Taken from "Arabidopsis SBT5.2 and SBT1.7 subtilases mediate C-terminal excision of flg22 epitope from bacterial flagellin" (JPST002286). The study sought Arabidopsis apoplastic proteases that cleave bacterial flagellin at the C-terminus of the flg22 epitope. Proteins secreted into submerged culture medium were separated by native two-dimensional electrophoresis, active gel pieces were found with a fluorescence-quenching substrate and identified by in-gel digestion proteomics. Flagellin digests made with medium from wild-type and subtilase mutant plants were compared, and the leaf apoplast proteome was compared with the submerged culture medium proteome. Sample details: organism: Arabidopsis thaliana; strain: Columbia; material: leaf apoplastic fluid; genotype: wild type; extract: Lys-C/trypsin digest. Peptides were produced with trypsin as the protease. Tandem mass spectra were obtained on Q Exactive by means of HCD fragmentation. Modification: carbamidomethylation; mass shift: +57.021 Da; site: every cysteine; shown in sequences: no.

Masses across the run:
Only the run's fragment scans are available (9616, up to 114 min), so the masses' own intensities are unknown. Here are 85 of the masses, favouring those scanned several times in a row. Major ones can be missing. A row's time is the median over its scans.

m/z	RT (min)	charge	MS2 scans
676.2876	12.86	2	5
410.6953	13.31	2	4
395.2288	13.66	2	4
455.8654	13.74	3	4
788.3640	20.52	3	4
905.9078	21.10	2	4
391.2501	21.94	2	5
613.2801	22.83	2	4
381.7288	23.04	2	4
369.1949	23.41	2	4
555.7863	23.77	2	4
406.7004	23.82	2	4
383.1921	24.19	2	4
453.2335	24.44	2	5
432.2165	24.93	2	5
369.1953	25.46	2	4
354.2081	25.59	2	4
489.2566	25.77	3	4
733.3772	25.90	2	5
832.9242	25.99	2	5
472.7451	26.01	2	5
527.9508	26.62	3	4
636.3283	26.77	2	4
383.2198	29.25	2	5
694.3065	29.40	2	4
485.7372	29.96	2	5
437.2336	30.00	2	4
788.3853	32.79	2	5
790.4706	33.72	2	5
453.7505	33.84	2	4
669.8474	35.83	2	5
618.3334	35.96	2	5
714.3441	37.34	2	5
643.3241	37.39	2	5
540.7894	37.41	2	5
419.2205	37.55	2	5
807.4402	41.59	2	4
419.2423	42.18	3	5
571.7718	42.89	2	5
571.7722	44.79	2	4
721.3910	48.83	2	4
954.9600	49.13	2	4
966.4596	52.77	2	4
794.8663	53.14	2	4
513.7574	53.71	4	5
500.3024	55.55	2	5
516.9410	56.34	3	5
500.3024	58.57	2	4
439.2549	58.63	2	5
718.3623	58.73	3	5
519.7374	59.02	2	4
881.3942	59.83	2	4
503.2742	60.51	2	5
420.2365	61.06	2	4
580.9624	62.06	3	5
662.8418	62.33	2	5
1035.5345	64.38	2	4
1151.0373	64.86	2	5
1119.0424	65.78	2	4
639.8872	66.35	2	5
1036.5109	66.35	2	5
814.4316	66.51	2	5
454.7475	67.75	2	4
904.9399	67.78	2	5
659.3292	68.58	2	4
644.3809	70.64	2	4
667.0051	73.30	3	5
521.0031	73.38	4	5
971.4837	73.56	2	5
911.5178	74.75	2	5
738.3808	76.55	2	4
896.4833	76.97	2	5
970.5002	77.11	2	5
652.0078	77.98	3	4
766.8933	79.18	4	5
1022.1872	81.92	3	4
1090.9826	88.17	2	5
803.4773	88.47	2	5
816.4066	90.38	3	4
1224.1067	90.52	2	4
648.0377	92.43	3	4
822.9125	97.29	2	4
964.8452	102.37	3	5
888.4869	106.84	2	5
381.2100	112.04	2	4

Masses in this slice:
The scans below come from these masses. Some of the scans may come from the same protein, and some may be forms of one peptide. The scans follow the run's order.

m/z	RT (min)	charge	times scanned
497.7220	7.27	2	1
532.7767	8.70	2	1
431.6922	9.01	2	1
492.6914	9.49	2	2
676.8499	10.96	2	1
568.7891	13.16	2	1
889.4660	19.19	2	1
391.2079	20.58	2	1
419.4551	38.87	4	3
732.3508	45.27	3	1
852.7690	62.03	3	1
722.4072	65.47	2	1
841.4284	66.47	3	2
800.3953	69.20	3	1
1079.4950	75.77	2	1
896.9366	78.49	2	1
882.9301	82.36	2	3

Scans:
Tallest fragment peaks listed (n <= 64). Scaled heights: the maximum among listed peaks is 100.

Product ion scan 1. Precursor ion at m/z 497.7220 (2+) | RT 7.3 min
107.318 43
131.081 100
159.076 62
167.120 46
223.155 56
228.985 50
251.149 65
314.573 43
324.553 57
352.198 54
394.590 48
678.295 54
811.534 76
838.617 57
Peptide call: ASSAEEDGTK [0.60]
Source protein: Patellin-1 (PATL1, Q56WK6, Arabidopsis thaliana), if the peptide is right
Assignments: a2 at 131.08; b2 at 159.08; y6 at 678.30

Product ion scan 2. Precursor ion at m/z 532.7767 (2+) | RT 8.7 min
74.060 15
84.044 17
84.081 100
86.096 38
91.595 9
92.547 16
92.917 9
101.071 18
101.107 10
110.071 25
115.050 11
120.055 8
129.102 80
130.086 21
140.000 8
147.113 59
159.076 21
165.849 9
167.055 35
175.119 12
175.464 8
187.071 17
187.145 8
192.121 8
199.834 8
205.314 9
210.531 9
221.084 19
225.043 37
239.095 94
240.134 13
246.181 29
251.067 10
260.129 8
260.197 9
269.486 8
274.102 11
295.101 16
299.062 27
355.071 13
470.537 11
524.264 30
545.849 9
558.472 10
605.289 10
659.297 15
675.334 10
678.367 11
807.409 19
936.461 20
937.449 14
Peptide call: KEETTTEVK [0.90]
Source protein: Patellin-1 (PATL1, Q56WK6, Arabidopsis thaliana)
Assignments: imm. T at 74.06; imm. E-H2O at 84.04; imm. K-NH3 at 84.08; a1 at 101.11; y1-H2O at 129.10; y1-NH3 at 130.09; y1 at 147.11; b2-H2O at 240.13; y2 at 246.18; prec-NH3++ at 524.26; y6 at 678.37; y7 at 807.41; y8 at 936.46

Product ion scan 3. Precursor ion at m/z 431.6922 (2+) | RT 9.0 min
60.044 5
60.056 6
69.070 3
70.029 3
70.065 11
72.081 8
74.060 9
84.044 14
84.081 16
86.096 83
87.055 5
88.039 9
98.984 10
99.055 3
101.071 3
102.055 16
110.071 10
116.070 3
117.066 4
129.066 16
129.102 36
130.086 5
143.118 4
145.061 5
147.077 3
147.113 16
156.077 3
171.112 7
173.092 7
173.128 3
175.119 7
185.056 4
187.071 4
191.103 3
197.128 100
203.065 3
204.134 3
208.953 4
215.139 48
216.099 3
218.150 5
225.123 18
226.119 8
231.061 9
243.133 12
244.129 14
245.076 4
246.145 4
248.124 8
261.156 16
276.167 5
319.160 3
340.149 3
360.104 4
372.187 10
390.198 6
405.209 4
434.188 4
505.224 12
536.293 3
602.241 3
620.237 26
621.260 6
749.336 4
Peptide call: EIDDENK [0.90]
Source protein: AT4G23670 protein (At4g23670, Q9SUR0, Arabidopsis thaliana)
Assignments: imm. E-H2O at 84.04; imm. K-NH3 at 84.08; imm. L/I at 86.10; imm. N at 87.06; imm. D at 88.04; a1 at 102.06; y1-H2O at 129.10; y1-NH3 at 130.09; y1 at 147.11; a2 at 215.14; b2-H2O at 225.12; b2 at 243.13; y2-NH3 at 244.13; y2 at 261.16; b3-H2O at 340.15; internal-DDE at 360.10; y3-H2O at 372.19; y3 at 390.20; y4 at 505.22

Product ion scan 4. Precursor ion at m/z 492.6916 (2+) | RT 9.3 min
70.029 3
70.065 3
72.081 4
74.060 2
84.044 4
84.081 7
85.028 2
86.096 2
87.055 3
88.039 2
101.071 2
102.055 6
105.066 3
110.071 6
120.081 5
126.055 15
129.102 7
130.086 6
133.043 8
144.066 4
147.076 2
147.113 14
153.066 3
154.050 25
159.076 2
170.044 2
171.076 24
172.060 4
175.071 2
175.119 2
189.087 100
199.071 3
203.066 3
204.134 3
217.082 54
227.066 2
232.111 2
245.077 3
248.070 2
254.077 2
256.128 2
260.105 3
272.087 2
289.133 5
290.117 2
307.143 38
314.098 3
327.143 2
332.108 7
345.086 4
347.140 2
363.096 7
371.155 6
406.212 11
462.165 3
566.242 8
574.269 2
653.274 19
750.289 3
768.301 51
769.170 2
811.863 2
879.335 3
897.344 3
Peptide call: SEDSCVCK [0.99]
Source protein: AT4G23670 protein (At4g23670, Q9SUR0, Arabidopsis thaliana)
Assignments: imm. V at 72.08; imm. E-H2O at 84.04; imm. K-NH3 at 84.08; imm. D at 88.04; imm. E at 102.06; y1-H2O at 129.10; y1-NH3 at 130.09; imm. C(cam) at 133.04; y1 at 147.11; internal-DS-CO at 175.07; a2 at 189.09; b2-H2O at 199.07; internal-DS at 203.07; b2 at 217.08; internal-ED-H2O at 227.07; internal-CV-CO at 232.11; internal-ED at 245.08; internal-SC at 248.07; internal-CV at 260.11; y2-H2O at 289.13; y2-NH3 at 290.12; y2 at 307.14; b3-H2O at 314.10; y5++ at 327.14; b3 at 332.11; internal-DSC-H2O at 345.09; internal-SCV at 347.14; internal-DSC at 363.10; y3 at 406.21; internal-DSCV at 462.17; y4 at 566.24; y5 at 653.27; y6-H2O at 750.29; y6 at 768.30; y7-H2O at 879.34; y7 at 897.34

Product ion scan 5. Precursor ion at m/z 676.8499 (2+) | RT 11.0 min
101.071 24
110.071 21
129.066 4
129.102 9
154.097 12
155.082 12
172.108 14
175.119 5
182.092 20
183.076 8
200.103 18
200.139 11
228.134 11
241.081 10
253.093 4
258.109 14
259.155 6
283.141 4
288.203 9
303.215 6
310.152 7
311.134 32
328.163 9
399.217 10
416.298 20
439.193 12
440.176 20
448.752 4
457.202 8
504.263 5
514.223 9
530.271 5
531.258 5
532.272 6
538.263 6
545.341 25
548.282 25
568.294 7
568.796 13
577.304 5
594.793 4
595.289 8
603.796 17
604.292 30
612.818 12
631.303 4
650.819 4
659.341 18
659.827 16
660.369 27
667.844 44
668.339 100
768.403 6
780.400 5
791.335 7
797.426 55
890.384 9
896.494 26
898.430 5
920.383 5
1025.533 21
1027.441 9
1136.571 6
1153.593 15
Peptide call: QAQEVHDELRK [0.99]
Source protein: Triosephosphate isomerase, cytosolic (CTIMC, P48491, Arabidopsis thaliana)
Assignments: a1 at 101.07; imm. H at 110.07; y1-H2O at 129.10; a2 at 172.11; b2-H2O at 182.09; b2-NH3 at 183.08; b2 at 200.10; internal-HD at 253.09; internal-QE at 258.11; y2 at 303.22; b3-H2O at 310.15; b3-NH3 at 311.13; b3 at 328.16; y6++ at 399.22; y3 at 416.30; b4-H2O at 439.19; b4-NH3 at 440.18; y7++ at 448.75; b4 at 457.20; y8-H2O++ at 504.26; b5-H2O at 538.26; y4 at 545.34; y9-H2O++ at 568.29; y9-NH3++ at 568.80; y9++ at 577.30; b10-H2O++ at 594.79; b10-NH3++ at 595.29; b10++ at 603.80; y10++ at 612.82; y5 at 660.37; prec-H2O++ at 667.84; prec-NH3++ at 668.34; y6-NH3 at 780.40; b7-NH3 at 791.34; y6 at 797.43; y7 at 896.49; b8-NH3 at 920.38; y8 at 1025.53; y9-NH3 at 1136.57; y9 at 1153.59

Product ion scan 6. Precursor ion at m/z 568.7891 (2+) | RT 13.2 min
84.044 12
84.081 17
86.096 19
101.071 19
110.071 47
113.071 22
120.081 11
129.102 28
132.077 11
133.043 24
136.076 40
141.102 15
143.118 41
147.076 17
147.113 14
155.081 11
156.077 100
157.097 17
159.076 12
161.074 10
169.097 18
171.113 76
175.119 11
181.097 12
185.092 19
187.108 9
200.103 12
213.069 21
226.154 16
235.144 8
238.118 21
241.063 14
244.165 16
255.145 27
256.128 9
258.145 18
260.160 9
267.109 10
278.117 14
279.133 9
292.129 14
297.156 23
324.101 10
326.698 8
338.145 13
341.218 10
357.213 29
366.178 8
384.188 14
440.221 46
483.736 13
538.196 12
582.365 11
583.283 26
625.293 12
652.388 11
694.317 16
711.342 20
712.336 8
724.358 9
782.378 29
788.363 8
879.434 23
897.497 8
Peptide call: VASPAQAQEVH [0.99]
Source protein: Triosephosphate isomerase, cytosolic (CTIMC, P48491, Arabidopsis thaliana)
Assignments: imm. E-H2O at 84.04; imm. Q at 101.07; imm. H at 110.07; internal-PA-CO at 141.10; a2 at 143.12; y1 at 156.08; internal-SP-CO at 157.10; internal-AS at 159.08; internal-PA at 169.10; b2 at 171.11; internal-SP at 185.09; internal-AQ at 200.10; internal-ASP-H2O at 238.12; y2 at 255.15; internal-ASP at 256.13; b3 at 258.15; internal-PAQ at 297.16; y3-H2O at 366.18; y3 at 384.19; y8++ at 440.22; y9++ at 483.74; y5 at 583.28; internal-PAQAQE at 625.29; y6-NH3 at 694.32; y6 at 711.34; y7 at 782.38; y8 at 879.43

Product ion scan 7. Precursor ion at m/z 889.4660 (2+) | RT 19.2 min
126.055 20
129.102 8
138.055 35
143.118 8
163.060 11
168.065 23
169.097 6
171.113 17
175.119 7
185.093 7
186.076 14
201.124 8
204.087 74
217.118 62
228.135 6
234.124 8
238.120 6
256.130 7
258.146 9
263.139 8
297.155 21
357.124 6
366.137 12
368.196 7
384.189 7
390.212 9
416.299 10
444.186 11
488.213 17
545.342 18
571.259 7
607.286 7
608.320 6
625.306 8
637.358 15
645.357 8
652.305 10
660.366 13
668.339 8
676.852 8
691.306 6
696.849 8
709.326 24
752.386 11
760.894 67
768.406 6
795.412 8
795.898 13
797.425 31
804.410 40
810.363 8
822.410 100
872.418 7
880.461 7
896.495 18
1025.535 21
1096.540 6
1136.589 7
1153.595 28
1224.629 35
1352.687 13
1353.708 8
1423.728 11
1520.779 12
Against scan 5, this peptide measures about 425.23 Da heavier. Recurring here: scan 5's y3, y4, y5, y6, y7, y8 and y9.
Peptide call: VASPAQAQEVHDELRK [0.99]
Source protein: Triosephosphate isomerase, cytosolic (CTIMC, P48491, Arabidopsis thaliana)
Assignments: y1-H2O at 129.10; a2 at 143.12; b2 at 171.11; internal-ASP-H2O at 238.12; internal-ASP at 256.13; b3 at 258.15; internal-PAQ at 297.16; internal-PAQA at 368.20; internal-SPAQ at 384.19; y3 at 416.30; y4 at 545.34; y5 at 660.37; y11-NH3++ at 668.34; y11++ at 676.85; y13-NH3++ at 752.39; y13++ at 760.89; y14-H2O++ at 795.41; y14-NH3++ at 795.90; y6 at 797.43; y14++ at 804.41; prec-H2O++ at 880.46; y7 at 896.50; y8 at 1025.54; y9 at 1153.60; y10 at 1224.63; y11 at 1352.69; y12 at 1423.73; y13 at 1520.78

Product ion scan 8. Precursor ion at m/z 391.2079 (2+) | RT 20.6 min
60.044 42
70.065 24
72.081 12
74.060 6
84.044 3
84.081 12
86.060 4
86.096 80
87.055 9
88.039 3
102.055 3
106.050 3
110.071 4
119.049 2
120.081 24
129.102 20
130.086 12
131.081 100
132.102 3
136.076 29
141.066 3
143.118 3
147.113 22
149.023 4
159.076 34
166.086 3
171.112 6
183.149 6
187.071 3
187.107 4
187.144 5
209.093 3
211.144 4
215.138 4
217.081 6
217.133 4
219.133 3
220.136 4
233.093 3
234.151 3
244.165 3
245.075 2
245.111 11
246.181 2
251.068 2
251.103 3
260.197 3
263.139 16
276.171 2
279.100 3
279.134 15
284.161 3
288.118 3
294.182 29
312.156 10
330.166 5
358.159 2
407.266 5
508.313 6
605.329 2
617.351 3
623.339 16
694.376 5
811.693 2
Peptide call: SADTIFK [0.99]
Source protein: Patellin-1 (PATL1, Q56WK6, Arabidopsis thaliana)
Assignments: a1 at 60.04; imm. T at 74.06; imm. K-NH3 at 84.08; imm. L/I at 86.10; imm. D at 88.04; imm. F at 120.08; y1-H2O at 129.10; y1-NH3 at 130.09; a2 at 131.08; b2-H2O at 141.07; y1 at 147.11; b2 at 159.08; internal-AD at 187.07; internal-TI-CO at 187.14; internal-TI at 215.14; internal-DT at 217.08; y2-H2O at 276.17; internal-ADT at 288.12; y2 at 294.18; internal-DTI-H2O at 312.16; internal-DTI at 330.17; y3 at 407.27; y4 at 508.31; y5-H2O at 605.33; y5 at 623.34; y6 at 694.38

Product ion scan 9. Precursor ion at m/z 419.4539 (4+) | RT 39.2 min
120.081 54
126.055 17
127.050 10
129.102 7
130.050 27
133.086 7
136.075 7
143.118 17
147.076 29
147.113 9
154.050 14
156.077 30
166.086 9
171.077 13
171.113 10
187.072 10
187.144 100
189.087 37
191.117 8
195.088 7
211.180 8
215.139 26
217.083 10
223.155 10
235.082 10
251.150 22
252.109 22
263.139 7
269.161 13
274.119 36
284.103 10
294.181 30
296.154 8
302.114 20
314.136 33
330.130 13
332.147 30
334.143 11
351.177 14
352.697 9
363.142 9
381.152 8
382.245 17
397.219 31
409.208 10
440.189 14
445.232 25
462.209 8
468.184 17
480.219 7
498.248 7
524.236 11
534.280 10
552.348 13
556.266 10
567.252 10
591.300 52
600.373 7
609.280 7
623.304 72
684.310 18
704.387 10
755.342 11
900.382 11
Peptide call: SENHVFADAIGHHIQ [0.99]
Source protein: AT4G23670 protein (At4g23670, Q9SUR0, Arabidopsis thaliana)
Assignments: imm. F at 120.08; y1-NH3 at 130.05; y1 at 147.08; a2 at 189.09; b2 at 217.08; y5++ at 296.15; internal-GHH at 332.15; internal-FAD at 334.14; internal-NHV at 351.18; y6++ at 352.70; internal-ENH-H2O at 363.14; internal-ENH at 381.15; y3 at 397.22; a4 at 440.19; internal-IGHH at 445.23; b4 at 468.18; internal-ENHV at 480.22; internal-NHVF at 498.25; y4 at 534.28; b5 at 567.25; y5 at 591.30; y6 at 704.39; b8 at 900.38

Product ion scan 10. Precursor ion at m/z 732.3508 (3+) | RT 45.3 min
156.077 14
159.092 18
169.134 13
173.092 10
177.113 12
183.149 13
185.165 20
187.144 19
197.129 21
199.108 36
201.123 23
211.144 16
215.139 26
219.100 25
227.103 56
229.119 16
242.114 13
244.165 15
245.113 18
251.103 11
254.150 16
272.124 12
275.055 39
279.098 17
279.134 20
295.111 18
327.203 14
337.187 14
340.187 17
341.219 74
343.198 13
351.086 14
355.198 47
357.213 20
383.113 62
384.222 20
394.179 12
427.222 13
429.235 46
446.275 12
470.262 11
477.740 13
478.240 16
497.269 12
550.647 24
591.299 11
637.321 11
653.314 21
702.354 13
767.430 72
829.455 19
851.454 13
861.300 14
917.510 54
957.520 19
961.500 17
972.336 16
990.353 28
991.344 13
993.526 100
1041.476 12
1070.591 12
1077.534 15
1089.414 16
Peptide call: TAGEEEEDEVIPEPTVEPPK [0.90]
Source protein: Alpha-glucan phosphorylase 1 (PHS1, Q9LIB2, Arabidopsis thaliana)
Assignments: b2 at 173.09; y2 at 244.17; internal-IPE at 340.19; y3 at 341.22; y7++ at 384.22; internal-EPTV at 427.22; y4 at 470.26; y9++ at 497.27; internal-PEPTVE at 653.31; y7 at 767.43; b8 at 861.30; b9-H2O at 972.34; b9 at 990.35; y9 at 993.53; b10 at 1089.41

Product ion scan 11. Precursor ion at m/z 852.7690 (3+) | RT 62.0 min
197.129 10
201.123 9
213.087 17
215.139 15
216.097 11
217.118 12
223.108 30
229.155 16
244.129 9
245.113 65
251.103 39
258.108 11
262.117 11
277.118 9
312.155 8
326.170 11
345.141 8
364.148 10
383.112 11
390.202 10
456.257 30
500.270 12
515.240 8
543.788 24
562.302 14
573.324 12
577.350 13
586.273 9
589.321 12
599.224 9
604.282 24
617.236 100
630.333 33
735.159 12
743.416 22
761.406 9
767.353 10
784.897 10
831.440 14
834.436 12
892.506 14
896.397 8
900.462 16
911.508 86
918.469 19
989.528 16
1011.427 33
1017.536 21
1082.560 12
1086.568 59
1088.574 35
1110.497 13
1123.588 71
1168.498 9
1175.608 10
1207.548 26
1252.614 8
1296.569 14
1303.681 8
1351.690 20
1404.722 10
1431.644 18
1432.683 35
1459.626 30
Peptide call: RLGFDLESVASQEPDPALGNGGLGR via the M+1 peak [0.90]
Source protein: Alpha-glucan phosphorylase 1 (PHS1, Q9LIB2, Arabidopsis thaliana)
Assignments: internal-SQE at 345.14; y10++ at 456.26; b9-H2O++ at 500.27; y12++ at 562.30; y7 at 630.33; y8 at 743.42; b7 at 831.44; b8-H2O at 900.46; y10 at 911.51; b8 at 918.47; b9 at 1017.54; b10 at 1088.57; y12 at 1123.59; b11 at 1175.61

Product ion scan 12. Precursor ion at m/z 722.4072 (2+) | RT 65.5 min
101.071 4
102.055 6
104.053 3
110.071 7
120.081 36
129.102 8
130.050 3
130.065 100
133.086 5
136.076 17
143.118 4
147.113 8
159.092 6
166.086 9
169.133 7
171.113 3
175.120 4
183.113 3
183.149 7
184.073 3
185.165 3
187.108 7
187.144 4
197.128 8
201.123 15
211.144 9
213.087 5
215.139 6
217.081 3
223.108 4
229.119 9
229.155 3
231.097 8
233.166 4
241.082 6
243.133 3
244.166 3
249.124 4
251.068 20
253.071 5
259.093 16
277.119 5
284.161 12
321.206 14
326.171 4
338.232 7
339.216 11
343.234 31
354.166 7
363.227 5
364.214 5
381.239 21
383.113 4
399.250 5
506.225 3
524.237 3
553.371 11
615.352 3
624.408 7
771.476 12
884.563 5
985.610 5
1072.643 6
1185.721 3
Peptide call: EELSTLFAPIPVK [0.99]
Source protein: Nucleic acid-binding, OB-fold-like protein (At2g40660, Q93VB0, Arabidopsis thaliana)
Assignments: a1 at 102.06; imm. F at 120.08; y1-H2O at 129.10; y1 at 147.11; y2-NH3 at 229.16; a2 at 231.10; b2-H2O at 241.08; b2 at 259.09; y3 at 343.23; b3-H2O at 354.17; y5 at 553.37; y6 at 624.41; y7 at 771.48; y8 at 884.56; y9 at 985.61; y10 at 1072.64; y11 at 1185.72

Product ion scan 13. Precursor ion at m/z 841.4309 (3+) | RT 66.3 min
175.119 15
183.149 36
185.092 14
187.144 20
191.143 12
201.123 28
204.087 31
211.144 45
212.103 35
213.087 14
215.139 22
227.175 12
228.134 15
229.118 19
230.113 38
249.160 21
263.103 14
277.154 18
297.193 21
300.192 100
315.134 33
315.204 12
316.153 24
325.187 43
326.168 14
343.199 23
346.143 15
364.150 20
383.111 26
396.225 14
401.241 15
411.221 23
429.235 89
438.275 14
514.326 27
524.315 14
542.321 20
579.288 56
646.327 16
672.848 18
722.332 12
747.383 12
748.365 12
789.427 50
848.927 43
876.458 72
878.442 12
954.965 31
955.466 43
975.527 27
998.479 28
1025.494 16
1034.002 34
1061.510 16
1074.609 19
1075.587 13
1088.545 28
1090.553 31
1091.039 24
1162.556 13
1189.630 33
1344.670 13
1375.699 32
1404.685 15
Peptide call: GATILASPDPSHWDVVSPLPSYGR [0.99]
Source protein: hypothetical protein (AXX17_At3g17720, A0A384KE43, Arabidopsis thaliana)
Assignments: y1 at 175.12; b3-H2O at 212.10; b3 at 230.11; a4 at 315.20; b4-H2O at 325.19; b4 at 343.20; b5-H2O at 438.28; y5 at 579.29; internal-PSHWDV at 722.33; y13-NH3++ at 748.37; y7 at 789.43; y15++ at 848.93; y8 at 876.46; y17++ at 954.97; y17++ 13C at 955.47; y9 at 975.53; y18++ at 998.48; y19-NH3++ at 1025.49; y19++ at 1034.00; y10 at 1074.61; y20++ at 1090.55; y11 at 1189.63; y12 at 1375.70

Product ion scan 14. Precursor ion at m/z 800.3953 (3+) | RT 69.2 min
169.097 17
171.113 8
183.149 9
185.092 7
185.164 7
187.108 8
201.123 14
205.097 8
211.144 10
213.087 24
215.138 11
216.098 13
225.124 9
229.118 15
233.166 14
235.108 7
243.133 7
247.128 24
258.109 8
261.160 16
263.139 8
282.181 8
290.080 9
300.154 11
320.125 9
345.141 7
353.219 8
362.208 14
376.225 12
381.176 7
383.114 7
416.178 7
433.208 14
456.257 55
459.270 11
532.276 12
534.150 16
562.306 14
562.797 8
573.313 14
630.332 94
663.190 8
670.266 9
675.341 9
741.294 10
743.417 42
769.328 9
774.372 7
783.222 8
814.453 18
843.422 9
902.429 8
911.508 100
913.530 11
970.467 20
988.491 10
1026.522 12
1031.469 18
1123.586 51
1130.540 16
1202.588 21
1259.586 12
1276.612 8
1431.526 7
Peptide call: LGFDLESVASQEPDPALGNGGLGR [0.90]
Source protein: Alpha-glucan phosphorylase 1 (PHS1, Q9LIB2, Arabidopsis thaliana)
Assignments: internal-PA at 169.10; b2 at 171.11; internal-PD-CO at 185.09; internal-SV at 187.11; internal-DL-CO at 201.12; internal-GF at 205.10; internal-PD at 213.09; internal-LE-CO at 215.14; internal-SQ at 216.10; internal-LE-H2O at 225.12; internal-DL at 229.12; internal-LE at 243.13; internal-QE at 258.11; internal-PAL at 282.18; internal-GFD at 320.13; internal-SQE at 345.14; internal-PDPA at 381.18; internal-ASQE at 416.18; b4 at 433.21; y10++ at 456.26; y5 at 459.27; y6 at 573.31; y7 at 630.33; b6 at 675.34; y8 at 743.42; y9 at 814.45; b8-H2O at 843.42; y10 at 911.51; y11 at 1026.52; y12 at 1123.59; b11-NH3 at 1130.54; b12-NH3 at 1259.59; b12 at 1276.61

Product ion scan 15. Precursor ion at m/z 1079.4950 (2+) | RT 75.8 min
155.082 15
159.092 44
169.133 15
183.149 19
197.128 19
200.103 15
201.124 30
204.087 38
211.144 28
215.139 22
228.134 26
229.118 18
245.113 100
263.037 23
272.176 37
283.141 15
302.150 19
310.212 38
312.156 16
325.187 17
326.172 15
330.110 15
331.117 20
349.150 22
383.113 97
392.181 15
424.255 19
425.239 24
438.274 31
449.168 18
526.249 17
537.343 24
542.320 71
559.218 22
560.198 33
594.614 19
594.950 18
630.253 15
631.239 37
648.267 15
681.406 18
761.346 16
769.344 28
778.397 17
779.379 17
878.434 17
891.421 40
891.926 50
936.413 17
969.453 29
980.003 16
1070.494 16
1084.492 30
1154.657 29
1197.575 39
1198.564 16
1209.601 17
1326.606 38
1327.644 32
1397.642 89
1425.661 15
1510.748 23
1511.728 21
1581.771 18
Peptide call: QAFDDAIAELDSLNEESYK [0.99]
Source protein: 14-3-3-like protein GF14 epsilon (GRF10, P48347, Arabidopsis thaliana)
Assignments: b2 at 200.10; internal-AFDD at 449.17; y4 at 526.25; b5-H2O at 559.22; b5-NH3 at 560.20; b6-H2O at 630.25; b6-NH3 at 631.24; b6 at 648.27; b7 at 761.35; y6 at 769.34; y8 at 969.45; prec-H2O++ at 1070.49; y9 at 1084.49; y10 at 1197.58; y11 at 1326.61; y12 at 1397.64; y13 at 1510.75; y14 at 1581.77

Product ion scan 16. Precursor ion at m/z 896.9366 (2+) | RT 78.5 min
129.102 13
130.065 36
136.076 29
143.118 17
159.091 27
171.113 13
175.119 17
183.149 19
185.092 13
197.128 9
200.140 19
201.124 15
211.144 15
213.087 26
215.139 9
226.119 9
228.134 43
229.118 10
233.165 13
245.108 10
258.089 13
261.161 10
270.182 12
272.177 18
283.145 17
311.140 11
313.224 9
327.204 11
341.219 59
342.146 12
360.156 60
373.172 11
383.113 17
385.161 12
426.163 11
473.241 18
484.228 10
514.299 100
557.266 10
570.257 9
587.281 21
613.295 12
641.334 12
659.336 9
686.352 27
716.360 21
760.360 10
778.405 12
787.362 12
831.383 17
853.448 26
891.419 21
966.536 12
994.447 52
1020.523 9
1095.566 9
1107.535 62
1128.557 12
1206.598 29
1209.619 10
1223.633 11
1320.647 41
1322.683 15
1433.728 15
Peptide call: DPFLNVIYDSDPLER [0.99]
Source protein: At5g11330 (At5g11330, Q9LFM4, Arabidopsis thaliana)
Assignments: imm. Y at 136.08; y1 at 175.12; internal-PL-CO at 183.15; a2 at 185.09; internal-LN-CO at 200.14; internal-PL at 211.14; b2 at 213.09; internal-LN at 228.13; internal-FL-CO at 233.17; internal-FL at 261.16; internal-LNV at 327.20; b3-H2O at 342.15; b3 at 360.16; b4 at 473.24; y4 at 514.30; b5-NH3 at 570.26; b5 at 587.28; b6 at 686.35; y6 at 716.36; y7 at 831.38; y8 at 994.45; y9 at 1107.54; y10 at 1206.60; y11 at 1320.65; y12 at 1433.73

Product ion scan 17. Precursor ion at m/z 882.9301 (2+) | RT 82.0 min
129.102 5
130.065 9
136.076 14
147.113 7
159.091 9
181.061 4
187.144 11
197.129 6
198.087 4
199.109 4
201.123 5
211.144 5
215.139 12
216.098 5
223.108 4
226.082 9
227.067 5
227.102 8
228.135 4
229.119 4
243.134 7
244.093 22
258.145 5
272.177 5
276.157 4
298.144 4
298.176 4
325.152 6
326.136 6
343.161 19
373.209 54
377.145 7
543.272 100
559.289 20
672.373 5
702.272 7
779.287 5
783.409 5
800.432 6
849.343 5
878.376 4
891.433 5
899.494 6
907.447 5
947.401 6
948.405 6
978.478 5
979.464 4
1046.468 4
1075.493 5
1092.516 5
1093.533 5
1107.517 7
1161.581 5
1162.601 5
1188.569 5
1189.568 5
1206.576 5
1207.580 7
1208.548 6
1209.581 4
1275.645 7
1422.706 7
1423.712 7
Peptide call: QDVFNDFVQLWPEK [0.99]
Source protein: Alpha-glucan phosphorylase 1 (PHS1, Q9LIB2, Arabidopsis thaliana)
Assignments: y1-H2O at 129.10; y1 at 147.11; imm. W at 159.09; internal-PE-CO at 199.11; a2 at 216.10; b2-H2O at 226.08; b2-NH3 at 227.07; internal-PE at 227.10; internal-VQ at 228.14; b2 at 244.09; y2-H2O at 258.15; y2 at 276.16; b3-H2O at 325.15; b3-NH3 at 326.14; b3 at 343.16; y3 at 373.21; internal-FND at 377.15; y4 at 559.29; y5 at 672.37; b6-NH3 at 702.27; y6-NH3 at 783.41; y6 at 800.43; b7-NH3 at 849.34; y7 at 899.49; b8-NH3 at 948.41; b9-H2O at 1075.49; b10-H2O at 1188.57; b10-H2O 13C at 1189.57; b10 at 1206.58; b10 13C at 1207.58; y10 at 1275.65; y11 at 1422.71; y11 13C at 1423.71

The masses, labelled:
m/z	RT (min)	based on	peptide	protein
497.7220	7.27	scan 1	ASSAEEDGTK (uncertain)	PATL1, if the peptide is right
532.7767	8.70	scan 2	KEETTTEVK	PATL1
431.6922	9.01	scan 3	EIDDENK	AT4G23670 protein (Q9SUR0)
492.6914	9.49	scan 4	SEDSCVCK	AT4G23670 protein (Q9SUR0)
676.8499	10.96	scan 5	QAQEVHDELRK	CTIMC
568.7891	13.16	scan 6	VASPAQAQEVH	CTIMC
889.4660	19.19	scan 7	VASPAQAQEVHDELRK	CTIMC
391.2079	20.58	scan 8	SADTIFK	PATL1
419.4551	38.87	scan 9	SENHVFADAIGHHIQ	AT4G23670 protein (Q9SUR0)
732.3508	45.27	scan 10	TAGEEEEDEVIPEPTVEPPK	PHS1
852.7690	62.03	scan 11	RLGFDLESVASQEPDPALGNGGLGR via the M+1 peak	PHS1
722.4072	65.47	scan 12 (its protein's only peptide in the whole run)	EELSTLFAPIPVK	Nucleic acid-binding, OB-fold-like protein (Q93VB0) (rests on one peptide)
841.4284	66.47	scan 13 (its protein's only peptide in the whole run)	GATILASPDPSHWDVVSPLPSYGR	hypothetical protein (A0A384KE43) (rests on one peptide)
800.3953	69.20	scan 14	LGFDLESVASQEPDPALGNGGLGR	PHS1
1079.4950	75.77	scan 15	QAFDDAIAELDSLNEESYK	GRF10
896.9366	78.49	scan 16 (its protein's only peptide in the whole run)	DPFLNVIYDSDPLER	At5g11330 (Q9LFM4) (rests on one peptide)
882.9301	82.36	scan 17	QDVFNDFVQLWPEK	PHS1

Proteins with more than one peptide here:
- Scans 2 and 8: 2 peptides of Patellin-1 (PATL1, Q56WK6, Arabidopsis thaliana). These scans cover residues 144-152 and 443-449 of its 573 residues. Scan 1 may belong here too.
- Scans 3, 4 and 9: 3 peptides of AT4G23670 protein (At4g23670, Q9SUR0, Arabidopsis thaliana). These scans cover residues 26-40, 74-80 and 108-115 of its 151 residues.
- Scans 5, 6 and 7: 3 peptides of Triosephosphate isomerase, cytosolic (CTIMC, P48491, Arabidopsis thaliana). These scans cover residues 176-191 of its 254 residues.
- Scans 10, 11, 14 and 17: 4 peptides of Alpha-glucan phosphorylase 1 (PHS1, Q9LIB2, Arabidopsis thaliana). These scans cover residues 183-207, 541-560 and 588-601 of its 962 residues.